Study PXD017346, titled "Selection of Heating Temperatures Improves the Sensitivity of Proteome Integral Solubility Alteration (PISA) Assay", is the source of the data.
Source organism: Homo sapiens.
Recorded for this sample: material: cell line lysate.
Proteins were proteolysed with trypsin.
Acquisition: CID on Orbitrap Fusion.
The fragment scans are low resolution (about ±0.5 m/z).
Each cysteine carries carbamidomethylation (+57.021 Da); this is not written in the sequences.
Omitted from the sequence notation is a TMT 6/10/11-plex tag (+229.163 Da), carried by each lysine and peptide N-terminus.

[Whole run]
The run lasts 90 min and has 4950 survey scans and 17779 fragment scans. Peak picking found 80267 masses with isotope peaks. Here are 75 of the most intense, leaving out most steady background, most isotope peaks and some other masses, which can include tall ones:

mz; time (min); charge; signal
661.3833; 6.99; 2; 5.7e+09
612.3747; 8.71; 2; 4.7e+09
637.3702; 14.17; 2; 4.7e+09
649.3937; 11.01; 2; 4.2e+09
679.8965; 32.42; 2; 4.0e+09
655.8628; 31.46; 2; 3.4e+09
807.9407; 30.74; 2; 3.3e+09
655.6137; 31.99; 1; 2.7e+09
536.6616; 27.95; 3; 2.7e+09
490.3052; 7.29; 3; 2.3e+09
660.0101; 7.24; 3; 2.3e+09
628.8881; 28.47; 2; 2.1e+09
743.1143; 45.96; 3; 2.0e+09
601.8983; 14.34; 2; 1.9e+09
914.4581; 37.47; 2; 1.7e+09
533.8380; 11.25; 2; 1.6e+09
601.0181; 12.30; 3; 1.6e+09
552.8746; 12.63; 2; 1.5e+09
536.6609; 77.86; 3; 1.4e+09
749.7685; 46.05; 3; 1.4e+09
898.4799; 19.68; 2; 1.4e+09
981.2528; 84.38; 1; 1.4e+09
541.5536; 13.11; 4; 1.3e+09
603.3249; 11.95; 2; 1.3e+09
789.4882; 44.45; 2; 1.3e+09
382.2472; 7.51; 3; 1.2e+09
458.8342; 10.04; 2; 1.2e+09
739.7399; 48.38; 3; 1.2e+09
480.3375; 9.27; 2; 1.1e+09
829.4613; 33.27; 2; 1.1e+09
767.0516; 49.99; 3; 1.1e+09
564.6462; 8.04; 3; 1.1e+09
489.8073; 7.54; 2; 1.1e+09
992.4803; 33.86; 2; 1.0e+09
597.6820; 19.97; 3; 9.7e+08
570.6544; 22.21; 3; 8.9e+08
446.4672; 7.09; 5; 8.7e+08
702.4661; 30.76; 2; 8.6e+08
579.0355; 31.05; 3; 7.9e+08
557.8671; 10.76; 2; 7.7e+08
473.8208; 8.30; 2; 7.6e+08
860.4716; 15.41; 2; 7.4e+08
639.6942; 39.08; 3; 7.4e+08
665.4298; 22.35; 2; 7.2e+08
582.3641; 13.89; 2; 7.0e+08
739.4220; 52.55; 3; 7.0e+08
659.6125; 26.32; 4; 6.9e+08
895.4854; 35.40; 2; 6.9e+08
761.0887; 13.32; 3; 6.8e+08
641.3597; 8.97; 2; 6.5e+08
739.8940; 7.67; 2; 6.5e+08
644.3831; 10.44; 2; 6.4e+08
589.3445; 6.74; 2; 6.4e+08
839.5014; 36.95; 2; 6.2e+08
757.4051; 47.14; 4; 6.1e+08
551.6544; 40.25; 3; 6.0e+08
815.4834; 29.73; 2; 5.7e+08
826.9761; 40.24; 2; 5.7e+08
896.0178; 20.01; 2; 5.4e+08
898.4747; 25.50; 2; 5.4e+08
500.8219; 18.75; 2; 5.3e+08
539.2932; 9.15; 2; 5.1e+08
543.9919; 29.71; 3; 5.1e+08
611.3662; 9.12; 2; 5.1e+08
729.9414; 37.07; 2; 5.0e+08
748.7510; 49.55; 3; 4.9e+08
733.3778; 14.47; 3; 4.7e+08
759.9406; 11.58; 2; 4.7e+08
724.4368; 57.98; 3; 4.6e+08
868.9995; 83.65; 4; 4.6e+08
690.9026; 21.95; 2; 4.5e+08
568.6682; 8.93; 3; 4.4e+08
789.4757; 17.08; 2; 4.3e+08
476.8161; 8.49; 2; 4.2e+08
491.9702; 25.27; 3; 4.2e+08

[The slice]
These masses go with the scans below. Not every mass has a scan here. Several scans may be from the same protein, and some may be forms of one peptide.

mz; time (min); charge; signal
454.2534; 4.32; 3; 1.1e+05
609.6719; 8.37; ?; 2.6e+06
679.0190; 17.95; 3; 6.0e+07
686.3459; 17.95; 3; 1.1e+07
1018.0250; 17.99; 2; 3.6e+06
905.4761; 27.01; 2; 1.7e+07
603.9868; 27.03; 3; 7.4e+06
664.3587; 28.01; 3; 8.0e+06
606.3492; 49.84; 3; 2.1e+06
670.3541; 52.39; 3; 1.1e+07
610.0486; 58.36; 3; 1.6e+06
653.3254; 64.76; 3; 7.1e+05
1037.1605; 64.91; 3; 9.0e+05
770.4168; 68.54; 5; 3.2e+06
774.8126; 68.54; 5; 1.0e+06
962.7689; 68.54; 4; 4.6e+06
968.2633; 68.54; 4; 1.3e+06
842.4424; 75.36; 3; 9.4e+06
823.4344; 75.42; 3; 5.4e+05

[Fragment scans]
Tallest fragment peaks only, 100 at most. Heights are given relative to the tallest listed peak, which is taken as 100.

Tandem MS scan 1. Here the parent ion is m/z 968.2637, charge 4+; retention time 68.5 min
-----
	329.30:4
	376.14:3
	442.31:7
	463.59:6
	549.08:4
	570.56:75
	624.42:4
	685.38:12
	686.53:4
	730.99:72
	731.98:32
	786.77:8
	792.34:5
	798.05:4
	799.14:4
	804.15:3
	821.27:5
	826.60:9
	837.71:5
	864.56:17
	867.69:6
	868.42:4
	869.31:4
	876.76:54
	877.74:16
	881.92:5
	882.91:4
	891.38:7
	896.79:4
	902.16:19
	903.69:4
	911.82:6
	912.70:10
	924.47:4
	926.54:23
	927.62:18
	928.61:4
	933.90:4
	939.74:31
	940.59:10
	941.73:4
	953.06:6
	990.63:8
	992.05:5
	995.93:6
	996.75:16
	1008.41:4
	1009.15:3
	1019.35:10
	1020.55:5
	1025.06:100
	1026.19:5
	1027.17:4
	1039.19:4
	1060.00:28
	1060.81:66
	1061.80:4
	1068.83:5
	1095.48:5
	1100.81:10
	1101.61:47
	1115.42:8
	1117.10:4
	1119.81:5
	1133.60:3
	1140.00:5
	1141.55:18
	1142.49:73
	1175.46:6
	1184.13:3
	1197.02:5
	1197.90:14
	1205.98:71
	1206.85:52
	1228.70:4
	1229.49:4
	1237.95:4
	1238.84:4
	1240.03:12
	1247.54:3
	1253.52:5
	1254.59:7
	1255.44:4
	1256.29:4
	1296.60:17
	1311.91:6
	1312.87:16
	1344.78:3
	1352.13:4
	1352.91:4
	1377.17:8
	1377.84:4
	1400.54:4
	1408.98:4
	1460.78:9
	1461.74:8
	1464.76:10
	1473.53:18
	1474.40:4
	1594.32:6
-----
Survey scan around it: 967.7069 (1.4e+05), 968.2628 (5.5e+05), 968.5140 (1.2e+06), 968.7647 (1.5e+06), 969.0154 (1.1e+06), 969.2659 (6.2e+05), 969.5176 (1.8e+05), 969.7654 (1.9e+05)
Potential peptides:
- VLQPPPEQENVQYAGLDFEAILLQPGSPPDK and a sodium ion in place of a proton (+21.982 Da), position not fixed by the fragments	highly likely, 90%
Source protein: Acylamino-acid-releasing enzyme (APEH, P13798)
What each peak is:
685.38,y4
926.54,y7
1464.76,y12
939.74,y15^2
1060.00,y18^2
1141.55,y19^2
1205.98,y20^2
329.30,b1
442.31,b2
570.56,b3
990.63,b7
1460.78,b11
730.99,b11^2
876.76,b13^2
1100.81,b8-18
1101.61,b8-17
686.53,y4 iso1
1461.74,b11 iso1

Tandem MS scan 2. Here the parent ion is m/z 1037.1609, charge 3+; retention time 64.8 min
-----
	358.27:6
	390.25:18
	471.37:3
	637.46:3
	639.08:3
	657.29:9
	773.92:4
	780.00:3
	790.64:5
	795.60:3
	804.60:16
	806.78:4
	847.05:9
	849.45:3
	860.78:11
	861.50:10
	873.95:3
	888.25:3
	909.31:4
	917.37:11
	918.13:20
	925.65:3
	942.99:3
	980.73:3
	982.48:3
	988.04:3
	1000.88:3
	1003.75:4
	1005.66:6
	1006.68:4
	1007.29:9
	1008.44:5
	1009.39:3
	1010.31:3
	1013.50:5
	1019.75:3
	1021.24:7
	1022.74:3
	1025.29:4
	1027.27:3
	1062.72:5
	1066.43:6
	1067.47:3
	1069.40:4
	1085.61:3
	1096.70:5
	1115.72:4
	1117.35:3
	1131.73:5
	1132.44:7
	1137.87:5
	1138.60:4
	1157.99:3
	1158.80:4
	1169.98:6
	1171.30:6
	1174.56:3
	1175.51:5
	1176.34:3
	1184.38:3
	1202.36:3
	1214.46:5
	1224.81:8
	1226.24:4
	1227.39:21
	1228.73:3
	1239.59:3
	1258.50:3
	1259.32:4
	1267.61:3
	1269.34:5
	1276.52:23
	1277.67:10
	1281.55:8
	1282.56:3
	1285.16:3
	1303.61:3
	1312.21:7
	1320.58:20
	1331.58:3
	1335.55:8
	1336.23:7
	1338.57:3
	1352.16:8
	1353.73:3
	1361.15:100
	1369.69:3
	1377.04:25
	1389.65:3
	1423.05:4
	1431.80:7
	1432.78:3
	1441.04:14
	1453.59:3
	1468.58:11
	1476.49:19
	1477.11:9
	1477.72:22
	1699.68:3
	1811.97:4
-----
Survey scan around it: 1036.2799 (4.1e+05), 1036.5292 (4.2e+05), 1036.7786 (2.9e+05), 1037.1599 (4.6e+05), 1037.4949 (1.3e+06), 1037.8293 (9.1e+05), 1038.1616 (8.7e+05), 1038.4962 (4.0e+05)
Potential peptides: not identified

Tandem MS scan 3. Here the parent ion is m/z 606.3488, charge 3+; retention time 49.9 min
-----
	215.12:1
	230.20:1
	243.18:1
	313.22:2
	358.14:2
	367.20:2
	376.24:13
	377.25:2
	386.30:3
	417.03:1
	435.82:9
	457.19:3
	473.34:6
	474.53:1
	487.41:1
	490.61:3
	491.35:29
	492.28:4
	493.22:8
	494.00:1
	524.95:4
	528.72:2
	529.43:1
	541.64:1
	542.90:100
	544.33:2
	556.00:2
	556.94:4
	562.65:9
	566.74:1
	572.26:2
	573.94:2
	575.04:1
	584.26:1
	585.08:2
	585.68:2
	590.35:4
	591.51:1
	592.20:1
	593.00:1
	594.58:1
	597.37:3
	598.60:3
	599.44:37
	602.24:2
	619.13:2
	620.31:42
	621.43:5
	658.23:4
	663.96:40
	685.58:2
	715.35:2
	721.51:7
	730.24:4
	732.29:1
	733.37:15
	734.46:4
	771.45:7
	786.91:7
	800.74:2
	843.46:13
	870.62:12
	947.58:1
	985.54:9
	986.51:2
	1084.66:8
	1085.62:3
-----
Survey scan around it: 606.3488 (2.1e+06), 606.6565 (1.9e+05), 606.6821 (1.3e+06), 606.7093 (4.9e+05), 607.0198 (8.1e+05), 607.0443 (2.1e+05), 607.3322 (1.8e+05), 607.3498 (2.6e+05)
Potential peptides:
- DELALVDVLEDK	about even, 50%
- DELALVDVIEDK	about even, 50%
The sequence fits with Ile and with Leu.
Source protein: L-lactate dehydrogenase B chain (LDHB, P07195) (or a close relative)
What each peak is, assuming the first:
376.24,y1
491.35,y2
620.31,y3
733.37,y4
367.20,y4^2
658.23,b4
771.45,b5
870.62,b6
435.82,b6^2
985.54,b7
493.22,b7^2
1084.66,b8
542.90,b8^2
599.44,b9^2
663.96,b10^2
721.51,b11^2
473.34,y2-18
715.35,y4-18
590.35,b9-18^2
377.25,y1 iso1
474.53,y2-18 iso1
492.28,y2 iso1
621.43,y3 iso1
734.46,y4 iso1
986.51,b7 iso1
1085.62,b8 iso1

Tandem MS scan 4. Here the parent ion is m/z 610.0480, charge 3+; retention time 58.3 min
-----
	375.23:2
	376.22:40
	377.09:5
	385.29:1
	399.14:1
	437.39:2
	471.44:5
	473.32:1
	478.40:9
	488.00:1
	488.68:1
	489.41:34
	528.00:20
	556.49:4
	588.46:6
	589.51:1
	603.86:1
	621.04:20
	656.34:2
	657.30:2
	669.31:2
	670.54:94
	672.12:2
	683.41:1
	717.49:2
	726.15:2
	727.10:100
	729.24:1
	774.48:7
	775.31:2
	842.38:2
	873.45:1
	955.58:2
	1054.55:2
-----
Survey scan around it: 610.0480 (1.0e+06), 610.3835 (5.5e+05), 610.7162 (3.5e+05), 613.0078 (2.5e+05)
Potential peptides:
- LQSVGQIVGEVLK	almost certain, 99%
Source protein: 26S proteasome regulatory subunit 10B (PSMC6, P62333)
What each peak is:
376.22,y1
489.41,y2
588.46,y3
774.48,y5
657.30,b4
955.58,b7
478.40,b7^2
528.00,b8^2
556.49,b9^2
621.04,b10^2
670.54,b11^2
727.10,b12^2
377.09,y1 iso1
589.51,y3 iso1
775.31,y5 iso1

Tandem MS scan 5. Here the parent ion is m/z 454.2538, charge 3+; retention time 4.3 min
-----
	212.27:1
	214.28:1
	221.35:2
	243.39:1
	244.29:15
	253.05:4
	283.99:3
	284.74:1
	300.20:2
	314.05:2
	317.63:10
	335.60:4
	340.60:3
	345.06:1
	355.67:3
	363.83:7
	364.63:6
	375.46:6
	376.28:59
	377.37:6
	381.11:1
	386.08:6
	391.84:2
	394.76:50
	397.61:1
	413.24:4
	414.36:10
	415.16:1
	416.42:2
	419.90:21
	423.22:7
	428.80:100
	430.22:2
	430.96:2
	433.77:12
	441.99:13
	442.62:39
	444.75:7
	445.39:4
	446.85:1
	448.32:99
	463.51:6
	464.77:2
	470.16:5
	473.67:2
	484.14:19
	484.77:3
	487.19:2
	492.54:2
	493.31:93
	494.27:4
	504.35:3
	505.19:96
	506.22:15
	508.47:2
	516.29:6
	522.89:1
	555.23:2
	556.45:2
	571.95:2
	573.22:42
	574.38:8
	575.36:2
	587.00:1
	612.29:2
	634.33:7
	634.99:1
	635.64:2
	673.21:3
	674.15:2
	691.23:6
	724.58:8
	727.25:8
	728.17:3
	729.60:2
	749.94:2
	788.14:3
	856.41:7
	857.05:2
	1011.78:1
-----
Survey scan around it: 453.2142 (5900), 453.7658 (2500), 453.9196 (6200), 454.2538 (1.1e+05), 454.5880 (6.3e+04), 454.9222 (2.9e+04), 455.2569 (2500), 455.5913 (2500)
Potential peptides:
- AGGTGPGEEK	almost certain, 99%
Source protein: Acylamino-acid-releasing enzyme (APEH, P13798)
What each peak is:
376.28,y1
505.19,y2
634.33,y3
317.63,y3^2
394.76,y5^2
423.22,y6^2
516.29,b4
573.22,b5
727.25,b7
856.41,b8
428.80,b8^2
493.31,b9^2
414.36,y6-18^2
419.90,b8-18^2
484.14,b9-18^2
448.32,p-18^3
377.37,y1 iso1
506.22,y2 iso1
574.38,b5 iso1
728.17,b7 iso1

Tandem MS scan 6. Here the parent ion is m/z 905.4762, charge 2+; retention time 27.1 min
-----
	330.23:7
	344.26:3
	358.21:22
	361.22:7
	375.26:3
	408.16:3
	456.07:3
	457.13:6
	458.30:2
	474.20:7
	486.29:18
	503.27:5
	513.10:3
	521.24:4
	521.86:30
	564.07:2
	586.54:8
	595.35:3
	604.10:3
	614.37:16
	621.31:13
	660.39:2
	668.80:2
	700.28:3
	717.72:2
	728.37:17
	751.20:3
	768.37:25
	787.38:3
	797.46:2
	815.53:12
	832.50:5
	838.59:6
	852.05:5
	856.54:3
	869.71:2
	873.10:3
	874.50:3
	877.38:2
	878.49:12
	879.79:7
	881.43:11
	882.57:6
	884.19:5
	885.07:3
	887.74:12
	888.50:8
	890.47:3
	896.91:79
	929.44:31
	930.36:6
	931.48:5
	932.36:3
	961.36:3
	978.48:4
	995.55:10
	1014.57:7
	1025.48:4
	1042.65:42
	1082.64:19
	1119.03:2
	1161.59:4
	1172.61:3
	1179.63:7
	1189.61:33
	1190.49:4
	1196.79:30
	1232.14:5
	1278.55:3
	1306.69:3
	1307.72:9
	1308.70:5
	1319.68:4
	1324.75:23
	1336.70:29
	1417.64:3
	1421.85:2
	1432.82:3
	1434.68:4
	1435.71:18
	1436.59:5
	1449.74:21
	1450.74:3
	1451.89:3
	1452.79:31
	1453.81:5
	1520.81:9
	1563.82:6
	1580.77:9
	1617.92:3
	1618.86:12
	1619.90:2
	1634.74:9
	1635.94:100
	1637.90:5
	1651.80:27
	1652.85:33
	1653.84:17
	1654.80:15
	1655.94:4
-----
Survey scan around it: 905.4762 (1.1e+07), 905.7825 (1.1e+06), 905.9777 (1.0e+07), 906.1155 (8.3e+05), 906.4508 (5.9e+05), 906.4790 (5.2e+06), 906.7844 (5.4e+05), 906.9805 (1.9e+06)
Potential peptides:
- QQQNSNIFFLADR	almost certain, 99%
Source protein: ASNSD1 upstream open reading frame protein (ASDURF, L0R819)
What each peak is:
361.22,y3
474.20,y4
621.31,y5
768.37,y6
881.43,y7
995.55,y8
1082.64,y9
1196.79,y10
1324.75,y11
1452.79,y12
358.21,b1
486.29,b2
614.37,b3
728.37,b4
815.53,b5
929.44,b6
1042.65,b7
1189.61,b8
1336.70,b9
1449.74,b10
1520.81,b11
1635.94,b12
344.26,y3-17
978.48,y8-17
1179.63,y10-17
1306.69,y11-18
1307.72,y11-17
1434.68,y12-18
1435.71,y12-17
797.46,b5-18
1025.48,b7-17
1172.61,b8-17
1319.68,b9-17
1432.82,b10-17
1617.92,b12-18
1618.86,b12-17
330.23,a1
787.38,a5
1014.57,a7
1161.59,a8
896.91,p-18^2
882.57,y7 iso1
930.36,b6 iso1
1190.49,b8 iso1
1436.59,y12-17 iso1
1450.74,b10 iso1
1453.81,y12 iso1
1619.90,b12-17 iso1

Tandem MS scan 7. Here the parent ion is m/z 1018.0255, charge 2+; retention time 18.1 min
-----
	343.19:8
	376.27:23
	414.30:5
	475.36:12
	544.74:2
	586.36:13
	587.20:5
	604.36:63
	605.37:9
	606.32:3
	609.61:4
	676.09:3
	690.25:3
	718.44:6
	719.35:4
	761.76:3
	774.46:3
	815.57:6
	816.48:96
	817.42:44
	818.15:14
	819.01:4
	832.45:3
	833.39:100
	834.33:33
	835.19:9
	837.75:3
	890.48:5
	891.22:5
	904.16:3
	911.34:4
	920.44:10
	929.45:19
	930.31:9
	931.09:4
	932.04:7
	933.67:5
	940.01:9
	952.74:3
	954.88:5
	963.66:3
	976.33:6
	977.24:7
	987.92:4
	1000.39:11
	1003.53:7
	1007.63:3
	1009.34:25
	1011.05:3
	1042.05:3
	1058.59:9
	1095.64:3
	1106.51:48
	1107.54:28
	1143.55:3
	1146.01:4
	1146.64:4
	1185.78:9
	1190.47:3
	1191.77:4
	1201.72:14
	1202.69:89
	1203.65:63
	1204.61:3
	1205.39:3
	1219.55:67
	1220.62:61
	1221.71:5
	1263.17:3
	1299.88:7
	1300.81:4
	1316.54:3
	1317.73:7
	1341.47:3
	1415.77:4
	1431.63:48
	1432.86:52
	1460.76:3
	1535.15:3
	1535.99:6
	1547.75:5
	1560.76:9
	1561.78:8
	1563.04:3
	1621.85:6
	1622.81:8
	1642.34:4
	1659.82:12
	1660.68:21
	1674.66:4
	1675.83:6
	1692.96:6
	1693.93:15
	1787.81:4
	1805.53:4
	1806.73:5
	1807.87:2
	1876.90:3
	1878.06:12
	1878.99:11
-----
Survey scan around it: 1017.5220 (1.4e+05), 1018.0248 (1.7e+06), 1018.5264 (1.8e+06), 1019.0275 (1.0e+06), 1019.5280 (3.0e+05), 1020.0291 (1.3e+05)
Potential peptides:
- LASGCDGSEIPDEVK	almost certain, 99%
Source protein: STE20/SPS1-related proline-alanine-rich protein kinase (STK39, Q9UEW8)
What each peak is:
376.27,y1
475.36,y2
604.36,y3
816.48,y5
929.45,y6
1058.59,y7
1202.69,y9
1317.73,y10
1621.85,y13
343.19,b1
414.30,b2
718.44,b5
833.39,b6
890.48,b7
1106.51,b9
1219.55,b10
1316.54,b11
1431.63,b12
1560.76,b13
1659.82,b14
586.36,y3-18
1460.76,y11-17
1675.83,y14-17
1009.34,p-18^2
587.20,y3-18 iso1
605.37,y3 iso1
817.42,y5 iso1
834.33,b6 iso1
930.31,y6 iso1
1107.54,b9 iso1
1203.65,y9 iso1
1220.62,b10 iso1
1561.78,b13 iso1
1622.81,y13 iso1

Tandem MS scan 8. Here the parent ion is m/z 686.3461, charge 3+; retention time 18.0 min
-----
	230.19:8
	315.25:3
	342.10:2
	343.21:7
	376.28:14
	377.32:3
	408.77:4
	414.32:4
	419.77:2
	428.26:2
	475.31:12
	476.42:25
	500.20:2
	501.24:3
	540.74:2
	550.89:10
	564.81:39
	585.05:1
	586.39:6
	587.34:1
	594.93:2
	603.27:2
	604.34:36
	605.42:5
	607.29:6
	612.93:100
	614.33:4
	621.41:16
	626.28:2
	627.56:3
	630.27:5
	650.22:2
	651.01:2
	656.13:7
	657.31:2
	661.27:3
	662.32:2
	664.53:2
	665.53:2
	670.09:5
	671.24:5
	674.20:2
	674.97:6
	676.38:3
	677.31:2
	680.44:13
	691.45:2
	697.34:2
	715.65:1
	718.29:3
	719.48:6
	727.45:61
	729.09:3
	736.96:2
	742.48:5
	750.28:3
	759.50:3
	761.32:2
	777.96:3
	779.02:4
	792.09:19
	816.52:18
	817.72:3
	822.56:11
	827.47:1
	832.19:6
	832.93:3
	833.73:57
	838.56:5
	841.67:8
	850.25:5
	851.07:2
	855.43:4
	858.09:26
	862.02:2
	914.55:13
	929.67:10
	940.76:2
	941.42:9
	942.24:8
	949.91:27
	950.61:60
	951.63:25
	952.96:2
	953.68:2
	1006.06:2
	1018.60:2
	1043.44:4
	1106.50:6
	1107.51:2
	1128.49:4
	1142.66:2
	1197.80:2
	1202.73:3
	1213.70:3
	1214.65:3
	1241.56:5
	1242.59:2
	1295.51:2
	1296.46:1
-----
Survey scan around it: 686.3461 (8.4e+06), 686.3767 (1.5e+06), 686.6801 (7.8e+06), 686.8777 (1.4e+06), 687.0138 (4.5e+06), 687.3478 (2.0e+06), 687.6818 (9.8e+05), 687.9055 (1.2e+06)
Compared with scan 7, this peptide measures about 21.98 Da heavier. The peaks in common include that scan's b1, b2, y1, y2, y3, y5 and y6. Moved by the same mass: scan 7's b9 to 1128.49, b10 to 1241.56.
Potential peptides:
- LASGCDGSEIPDEVK and a sodium ion in place of a proton (+21.982 Da), position not fixed by the fragments	highly likely, 90%
Source protein: STE20/SPS1-related proline-alanine-rich protein kinase (STK39, Q9UEW8)
What each peak is:
376.28,y1
475.31,y2
604.34,y3
719.48,y4
816.52,y5
929.67,y6
612.93,y9^2
750.28,y11^2
779.02,y12^2
822.56,y13^2
858.09,y14^2
343.21,b1
414.32,b2
501.24,b3
1128.49,b9
564.81,b9^2
1241.56,b10
621.41,b10^2
727.45,b12^2
792.09,b13^2
841.67,b14^2
586.39,y3-18
315.25,a1
680.44,p-18^3
377.32,y1 iso1
587.34,y3-18 iso1
605.42,y3 iso1
817.72,y5 iso1
1242.59,b10 iso1

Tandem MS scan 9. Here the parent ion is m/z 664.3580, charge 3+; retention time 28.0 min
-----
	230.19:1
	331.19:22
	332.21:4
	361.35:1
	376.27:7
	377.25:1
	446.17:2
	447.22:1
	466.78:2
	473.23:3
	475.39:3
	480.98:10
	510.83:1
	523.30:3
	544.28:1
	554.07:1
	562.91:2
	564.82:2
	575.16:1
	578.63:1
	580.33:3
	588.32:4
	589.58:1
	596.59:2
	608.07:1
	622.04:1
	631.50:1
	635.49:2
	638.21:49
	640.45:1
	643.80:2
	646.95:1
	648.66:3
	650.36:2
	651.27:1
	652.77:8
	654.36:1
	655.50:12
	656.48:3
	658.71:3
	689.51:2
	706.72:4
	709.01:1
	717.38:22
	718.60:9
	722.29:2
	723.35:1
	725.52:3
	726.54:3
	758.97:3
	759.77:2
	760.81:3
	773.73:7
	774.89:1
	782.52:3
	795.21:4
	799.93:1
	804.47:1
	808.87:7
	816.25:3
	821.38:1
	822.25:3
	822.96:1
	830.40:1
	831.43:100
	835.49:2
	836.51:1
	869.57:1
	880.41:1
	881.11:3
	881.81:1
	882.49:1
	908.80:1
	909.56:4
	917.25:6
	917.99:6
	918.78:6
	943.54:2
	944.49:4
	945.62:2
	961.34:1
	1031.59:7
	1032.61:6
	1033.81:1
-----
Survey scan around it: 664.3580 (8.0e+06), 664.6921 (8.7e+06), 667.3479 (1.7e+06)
Potential peptides:
- MNLESRPVIFEDVGR	almost certain, 99%
Source protein: Mitochondrial-processing peptidase subunit alpha (PMPCA, Q10713)
What each peak is:
331.19,y3
446.17,y4
1031.59,y9
638.21,y11^2
758.97,y13^2
475.39,b2
588.32,b3
717.38,b4
480.98,b6^2
635.49,b9^2
831.43,b12^2
943.54,b6-17

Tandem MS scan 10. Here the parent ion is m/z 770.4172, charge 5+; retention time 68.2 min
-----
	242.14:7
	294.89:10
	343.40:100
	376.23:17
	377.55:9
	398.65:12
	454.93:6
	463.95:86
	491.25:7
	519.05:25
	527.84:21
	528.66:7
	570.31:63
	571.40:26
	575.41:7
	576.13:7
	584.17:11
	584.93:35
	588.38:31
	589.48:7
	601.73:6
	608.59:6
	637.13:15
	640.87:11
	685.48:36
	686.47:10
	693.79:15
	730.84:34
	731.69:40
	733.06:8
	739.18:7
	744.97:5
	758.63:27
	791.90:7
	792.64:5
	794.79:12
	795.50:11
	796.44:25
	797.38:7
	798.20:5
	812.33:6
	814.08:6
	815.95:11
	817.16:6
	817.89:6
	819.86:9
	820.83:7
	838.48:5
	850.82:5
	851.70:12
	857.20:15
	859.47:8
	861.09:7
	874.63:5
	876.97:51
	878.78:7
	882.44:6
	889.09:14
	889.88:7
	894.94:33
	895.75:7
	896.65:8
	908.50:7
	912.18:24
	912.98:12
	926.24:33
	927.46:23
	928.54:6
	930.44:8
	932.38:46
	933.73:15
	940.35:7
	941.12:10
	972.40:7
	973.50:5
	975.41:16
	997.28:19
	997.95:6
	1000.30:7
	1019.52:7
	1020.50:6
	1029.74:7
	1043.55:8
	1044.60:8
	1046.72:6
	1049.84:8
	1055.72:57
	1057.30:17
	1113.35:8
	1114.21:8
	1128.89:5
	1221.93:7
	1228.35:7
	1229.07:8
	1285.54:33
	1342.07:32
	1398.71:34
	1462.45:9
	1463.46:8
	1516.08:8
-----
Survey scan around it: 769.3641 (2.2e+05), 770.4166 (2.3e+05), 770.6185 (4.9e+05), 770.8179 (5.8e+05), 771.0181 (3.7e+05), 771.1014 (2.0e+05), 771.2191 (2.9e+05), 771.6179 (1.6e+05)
Relative to scan 1, this peptide measures about 21.98 Da lighter. The peaks in common include scan 1's b3, b11^2, y4 and y7.
Potential peptides:
- VLQPPPEQENVQYAGLDFEAILLQPGSPPDK	highly likely, 90%
Source protein: Acylamino-acid-releasing enzyme (APEH, P13798)
What each peak is:
376.23,y1
491.25,y2
588.38,y3
294.89,y3^2
685.48,y4
343.40,y4^2
926.24,y7
463.95,y7^2
527.84,y8^2
640.87,y10^2
733.06,y12^2
570.31,b3
730.84,b11^2
912.18,b14^2
997.28,b16^2
1228.35,b20^2
908.50,y7-18
571.40,b3 iso1
589.48,y3 iso1
686.47,y4 iso1

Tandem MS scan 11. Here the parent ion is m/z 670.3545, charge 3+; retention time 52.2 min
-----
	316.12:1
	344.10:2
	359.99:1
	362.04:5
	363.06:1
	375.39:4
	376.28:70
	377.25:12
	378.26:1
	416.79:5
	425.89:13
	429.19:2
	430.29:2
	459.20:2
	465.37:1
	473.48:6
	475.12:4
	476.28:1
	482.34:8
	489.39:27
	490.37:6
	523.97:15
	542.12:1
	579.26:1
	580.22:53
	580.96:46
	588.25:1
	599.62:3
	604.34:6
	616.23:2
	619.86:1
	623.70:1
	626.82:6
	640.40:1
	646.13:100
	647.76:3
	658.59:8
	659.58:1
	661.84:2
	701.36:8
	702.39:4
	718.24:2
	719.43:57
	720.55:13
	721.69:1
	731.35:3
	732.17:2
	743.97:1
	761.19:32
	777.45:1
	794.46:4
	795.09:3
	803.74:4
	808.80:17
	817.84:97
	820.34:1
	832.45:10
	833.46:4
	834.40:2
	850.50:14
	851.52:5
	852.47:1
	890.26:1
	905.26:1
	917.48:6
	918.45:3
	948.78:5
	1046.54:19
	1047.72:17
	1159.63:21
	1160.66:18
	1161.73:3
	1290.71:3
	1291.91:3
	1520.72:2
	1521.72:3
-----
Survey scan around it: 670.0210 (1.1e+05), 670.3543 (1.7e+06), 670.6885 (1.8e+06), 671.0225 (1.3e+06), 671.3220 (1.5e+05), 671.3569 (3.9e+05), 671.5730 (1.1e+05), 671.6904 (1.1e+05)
Potential peptides:
- ERAYTLEEEAVSVQR	highly likely, 90%
- TVWDWELMNDIK at M+1	less likely, 5%
The evidence is split between these peptides.
Source protein: Titin (TTN, Q8WZ42)
What each peak is, assuming the first:
489.39,y4
917.48,y8
1046.54,y9
523.97,y9^2
1159.63,y10
580.22,y10^2
375.39,b4^2
850.50,b5
425.89,b5^2
482.34,b6^2
761.19,b11^2
731.35,b4-18
832.45,b5-18
490.37,y4 iso1
732.17,b4-18 iso1
851.52,b5 iso1
918.45,y8 iso1
1160.66,y10 iso1

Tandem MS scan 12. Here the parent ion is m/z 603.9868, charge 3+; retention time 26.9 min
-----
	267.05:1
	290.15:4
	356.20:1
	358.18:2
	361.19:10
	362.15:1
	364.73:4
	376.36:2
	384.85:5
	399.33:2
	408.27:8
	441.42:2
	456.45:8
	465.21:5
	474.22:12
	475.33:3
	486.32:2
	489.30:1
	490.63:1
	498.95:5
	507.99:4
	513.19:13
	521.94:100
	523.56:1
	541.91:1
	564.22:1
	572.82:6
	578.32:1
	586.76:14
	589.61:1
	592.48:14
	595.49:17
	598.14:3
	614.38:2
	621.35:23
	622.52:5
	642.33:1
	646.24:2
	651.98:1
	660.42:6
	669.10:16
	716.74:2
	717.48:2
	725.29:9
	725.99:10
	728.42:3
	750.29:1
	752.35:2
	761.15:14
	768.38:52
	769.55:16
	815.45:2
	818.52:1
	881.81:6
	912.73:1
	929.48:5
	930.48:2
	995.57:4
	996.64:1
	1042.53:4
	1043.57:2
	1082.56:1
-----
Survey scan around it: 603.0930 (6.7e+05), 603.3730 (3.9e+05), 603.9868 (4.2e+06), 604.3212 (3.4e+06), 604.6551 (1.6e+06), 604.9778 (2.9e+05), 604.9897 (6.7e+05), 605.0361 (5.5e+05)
Same neutral mass as scan 6, in a different charge state and at about the same time. The peaks in common include scan 6's b6, b7, y3, y4, y5, y6, y8 and y9.
Potential peptides:
- QQQNSNIFFLADR	almost certain, 99%
Source protein: ASNSD1 upstream open reading frame protein (ASDURF, L0R819)
What each peak is:
290.15,y2
361.19,y3
474.22,y4
621.35,y5
768.38,y6
384.85,y6^2
441.42,y7^2
995.57,y8
1082.56,y9
486.32,b2
614.38,b3
728.42,b4
815.45,b5
929.48,b6
465.21,b6^2
1042.53,b7
521.94,b7^2
595.49,b8^2
669.10,b9^2
725.29,b10^2
761.15,b11^2
513.19,b7-18^2 or b7-17^2
586.76,b8-18^2 or b8-17^2
362.15,y3 iso1
475.33,y4 iso1
622.52,y5 iso1
769.55,y6 iso1
930.48,b6 iso1
996.64,y8 iso1
1043.57,b7 iso1

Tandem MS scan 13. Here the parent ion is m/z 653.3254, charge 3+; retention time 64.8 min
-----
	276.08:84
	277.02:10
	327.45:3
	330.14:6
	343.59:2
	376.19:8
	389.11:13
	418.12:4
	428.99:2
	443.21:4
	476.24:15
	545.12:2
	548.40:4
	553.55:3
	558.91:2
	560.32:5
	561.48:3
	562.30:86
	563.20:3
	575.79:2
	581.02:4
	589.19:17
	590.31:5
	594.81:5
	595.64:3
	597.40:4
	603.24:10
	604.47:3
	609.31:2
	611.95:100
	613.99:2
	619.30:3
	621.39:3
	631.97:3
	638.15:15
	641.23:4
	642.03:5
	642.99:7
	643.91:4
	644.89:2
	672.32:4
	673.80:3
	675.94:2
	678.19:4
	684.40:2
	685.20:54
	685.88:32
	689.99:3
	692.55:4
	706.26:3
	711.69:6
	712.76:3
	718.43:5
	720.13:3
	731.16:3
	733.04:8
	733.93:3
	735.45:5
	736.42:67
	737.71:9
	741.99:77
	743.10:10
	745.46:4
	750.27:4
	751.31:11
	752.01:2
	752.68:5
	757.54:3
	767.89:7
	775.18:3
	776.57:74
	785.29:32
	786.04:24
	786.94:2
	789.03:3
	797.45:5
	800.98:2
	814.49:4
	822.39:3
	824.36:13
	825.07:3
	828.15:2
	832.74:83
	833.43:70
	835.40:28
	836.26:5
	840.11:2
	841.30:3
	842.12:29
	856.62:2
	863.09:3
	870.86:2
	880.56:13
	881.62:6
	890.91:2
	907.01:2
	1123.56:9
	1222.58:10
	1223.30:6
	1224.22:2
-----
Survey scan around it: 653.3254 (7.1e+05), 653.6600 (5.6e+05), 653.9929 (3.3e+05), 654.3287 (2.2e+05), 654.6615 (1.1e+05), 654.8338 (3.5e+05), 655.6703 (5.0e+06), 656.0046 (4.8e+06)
Potential peptides:
- GMYGIENEVFLSLPC	almost certain, 99%
Source protein: L-lactate dehydrogenase B chain (LDHB, P07195)
What each peak is:
276.08,y2
389.11,y3
476.24,y4
589.19,y5
736.42,y6
835.40,y7
418.12,b2
638.15,b4
751.31,b5
880.56,b6
1123.56,b8
562.30,b8^2
1222.58,b9
611.95,b9^2
685.20,b10^2
741.99,b11^2
785.29,b12^2
842.12,b13^2
733.04,b11-18^2
776.57,b12-18^2
603.24,b9-18^2 or b9-17^2
590.31,y5 iso1
836.26,y7 iso1
881.62,b6 iso1

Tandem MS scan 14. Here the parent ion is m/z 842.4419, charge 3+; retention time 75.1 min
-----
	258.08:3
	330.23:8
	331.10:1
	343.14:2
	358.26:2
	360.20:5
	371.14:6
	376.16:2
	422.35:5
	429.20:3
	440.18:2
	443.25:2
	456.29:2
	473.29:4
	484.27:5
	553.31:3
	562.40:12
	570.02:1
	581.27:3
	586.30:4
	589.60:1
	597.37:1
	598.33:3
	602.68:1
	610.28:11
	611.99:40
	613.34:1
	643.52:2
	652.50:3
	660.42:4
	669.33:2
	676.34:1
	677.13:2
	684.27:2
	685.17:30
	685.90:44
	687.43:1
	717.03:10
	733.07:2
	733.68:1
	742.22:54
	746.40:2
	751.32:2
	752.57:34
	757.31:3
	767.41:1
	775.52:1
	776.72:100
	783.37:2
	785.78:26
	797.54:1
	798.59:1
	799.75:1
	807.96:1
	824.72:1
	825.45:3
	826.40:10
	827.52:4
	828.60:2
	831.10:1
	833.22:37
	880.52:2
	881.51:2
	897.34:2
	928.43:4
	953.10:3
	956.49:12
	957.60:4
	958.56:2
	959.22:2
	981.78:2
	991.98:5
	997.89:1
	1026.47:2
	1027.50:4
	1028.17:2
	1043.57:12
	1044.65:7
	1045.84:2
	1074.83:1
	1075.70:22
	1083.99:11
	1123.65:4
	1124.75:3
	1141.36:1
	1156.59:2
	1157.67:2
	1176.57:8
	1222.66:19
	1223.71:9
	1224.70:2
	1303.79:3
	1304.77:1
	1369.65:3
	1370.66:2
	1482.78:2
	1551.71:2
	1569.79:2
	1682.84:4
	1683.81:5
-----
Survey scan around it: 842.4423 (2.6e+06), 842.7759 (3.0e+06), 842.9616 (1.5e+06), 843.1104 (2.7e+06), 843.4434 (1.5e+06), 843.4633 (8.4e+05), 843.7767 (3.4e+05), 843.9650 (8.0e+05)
Relative to scan 13, this peptide measures about 567.35 Da heavier. The peaks in common include scan 13's b6, b8, b8^2, b9, b9^2, b10^2, b11^2 and b12^2. Moved by the same mass: scan 13's y3 to 956.49 (y8 here), y4 to 1043.57 (y9 here), y5 to 1156.59 (y10 here), y6 to 1303.79 (y11 here).
Potential peptides:
- GMYGIENEVFLSLPCILNAR	highly likely, 90%
Source protein: L-lactate dehydrogenase B chain (LDHB, P07195)
What each peak is:
360.20,y3
473.29,y4
586.30,y5
422.35,y7^2
956.49,y8
1043.57,y9
1156.59,y10
1303.79,y11
652.50,y11^2
581.27,b3
751.32,b5
880.52,b6
1123.65,b8
562.40,b8^2
1222.66,b9
611.99,b9^2
1369.65,b10
685.17,b10^2
742.22,b11^2
785.78,b12^2
1682.84,b13
1083.99,b17^2
1176.57,b19^2
343.14,y3-17
456.29,y4-17
825.45,y7-18
826.40,y7-17
1551.71,b12-18
776.72,b12-18^2
833.22,b13-18^2
553.31,a3
610.28,a4
827.52,y7-17 iso1
881.51,b6 iso1
957.60,y8 iso1
1044.65,y9 iso1
1124.75,b8 iso1
1157.67,y10 iso1
1223.71,b9 iso1
1304.77,y11 iso1
1370.66,b10 iso1
1683.81,b13 iso1

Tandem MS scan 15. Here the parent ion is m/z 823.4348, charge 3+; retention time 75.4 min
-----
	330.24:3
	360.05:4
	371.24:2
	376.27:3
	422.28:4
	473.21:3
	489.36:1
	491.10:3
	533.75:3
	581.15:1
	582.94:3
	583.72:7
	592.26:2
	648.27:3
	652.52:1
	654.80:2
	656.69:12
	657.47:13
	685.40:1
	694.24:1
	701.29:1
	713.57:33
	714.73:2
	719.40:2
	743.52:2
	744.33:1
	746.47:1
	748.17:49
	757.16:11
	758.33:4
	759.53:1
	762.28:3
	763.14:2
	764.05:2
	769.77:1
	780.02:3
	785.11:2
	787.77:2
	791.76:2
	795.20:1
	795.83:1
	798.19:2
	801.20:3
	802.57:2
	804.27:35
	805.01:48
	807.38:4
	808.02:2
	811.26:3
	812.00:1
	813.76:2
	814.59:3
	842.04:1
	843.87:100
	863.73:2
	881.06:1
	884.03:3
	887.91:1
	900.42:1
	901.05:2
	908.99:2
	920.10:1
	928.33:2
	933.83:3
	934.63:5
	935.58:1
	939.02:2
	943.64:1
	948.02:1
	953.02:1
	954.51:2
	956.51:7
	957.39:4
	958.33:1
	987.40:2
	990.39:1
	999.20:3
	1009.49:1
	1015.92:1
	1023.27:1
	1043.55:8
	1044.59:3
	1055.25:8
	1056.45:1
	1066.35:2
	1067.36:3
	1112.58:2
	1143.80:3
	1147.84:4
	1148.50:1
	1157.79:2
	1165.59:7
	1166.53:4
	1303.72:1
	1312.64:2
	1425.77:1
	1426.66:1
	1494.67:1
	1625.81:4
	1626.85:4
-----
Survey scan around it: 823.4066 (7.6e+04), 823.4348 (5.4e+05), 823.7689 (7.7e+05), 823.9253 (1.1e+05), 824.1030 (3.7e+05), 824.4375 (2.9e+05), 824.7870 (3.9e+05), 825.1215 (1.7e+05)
Against scan 14, this peptide measures about 57.02 Da lighter. Recurring here: scan 14's y3, y4, y7^2, y8 and y9. Shifted by that mass, divided by the ion's charge: that scan's b8 to 1066.35 (b7 here), b9 to 1165.59 (b8 here), b10^2 to 656.69 (b9^2 here), b11^2 to 713.57 (b10^2 here), b12^2 to 757.16 (b11^2 here).
Potential peptides:
- MYGIENEVFLSLPCILNAR	almost certain, 99%
Source protein: L-lactate dehydrogenase B chain (LDHB, P07195)
What each peak is:
360.05,y3
473.21,y4
422.28,y7^2
956.51,y8
1043.55,y9
1066.35,b7
1165.59,b8
656.69,b9^2
713.57,b10^2
757.16,b11^2
1625.81,b12
814.59,y14-18^2
748.17,b11-18^2
804.27,b12-18^2
957.39,y8 iso1
1044.59,y9 iso1
1166.53,b8 iso1
1626.85,b12 iso1

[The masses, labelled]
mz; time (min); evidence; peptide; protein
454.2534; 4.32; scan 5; AGGTGPGEEK; APEH
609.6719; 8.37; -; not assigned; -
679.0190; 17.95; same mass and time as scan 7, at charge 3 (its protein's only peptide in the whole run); LASGCDGSEIPDEVK; STK39 (rests on one peptide)
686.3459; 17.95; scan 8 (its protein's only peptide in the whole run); LASGCDGSEIPDEVK + a sodium ion in place of a proton (+21.982 Da) (site open); STK39 (rests on one peptide)
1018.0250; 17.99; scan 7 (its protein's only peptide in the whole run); LASGCDGSEIPDEVK; STK39 (rests on one peptide)
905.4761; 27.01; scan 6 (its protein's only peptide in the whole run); QQQNSNIFFLADR; ASDURF (rests on one peptide)
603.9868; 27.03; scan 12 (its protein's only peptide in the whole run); QQQNSNIFFLADR; ASDURF (rests on one peptide)
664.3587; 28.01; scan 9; MNLESRPVIFEDVGR; PMPCA
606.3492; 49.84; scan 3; DELALVDVLEDK (I or L uncertain); LDHB (or a close relative)
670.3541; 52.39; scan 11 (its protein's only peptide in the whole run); ERAYTLEEEAVSVQR; TTN (rests on one peptide)
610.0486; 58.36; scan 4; LQSVGQIVGEVLK; PSMC6
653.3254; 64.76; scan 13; GMYGIENEVFLSLPC; LDHB
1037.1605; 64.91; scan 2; not assigned; -
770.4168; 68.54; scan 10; VLQPPPEQENVQYAGLDFEAILLQPGSPPDK; APEH
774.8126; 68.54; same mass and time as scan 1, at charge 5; VLQPPPEQENVQYAGLDFEAILLQPGSPPDK + a sodium ion in place of a proton (+21.982 Da) (site open); APEH
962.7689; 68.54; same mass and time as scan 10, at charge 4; VLQPPPEQENVQYAGLDFEAILLQPGSPPDK; APEH
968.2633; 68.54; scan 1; VLQPPPEQENVQYAGLDFEAILLQPGSPPDK + a sodium ion in place of a proton (+21.982 Da) (site open); APEH
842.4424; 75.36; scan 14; GMYGIENEVFLSLPCILNAR; LDHB
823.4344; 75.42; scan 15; MYGIENEVFLSLPCILNAR; LDHB

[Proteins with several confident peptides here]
- Scans 1, 5 and 10: 2 peptides of Acylamino-acid-releasing enzyme (APEH, P13798). These scans cover residues 109-118 and 467-497 of its 732 residues.
- Scans 3, 13, 14 and 15: 4 peptides of L-lactate dehydrogenase B chain (LDHB, P07195). These scans cover residues 47-58 and 280-299 of its 334 residues. 1 of the peptides could also come from a close relative.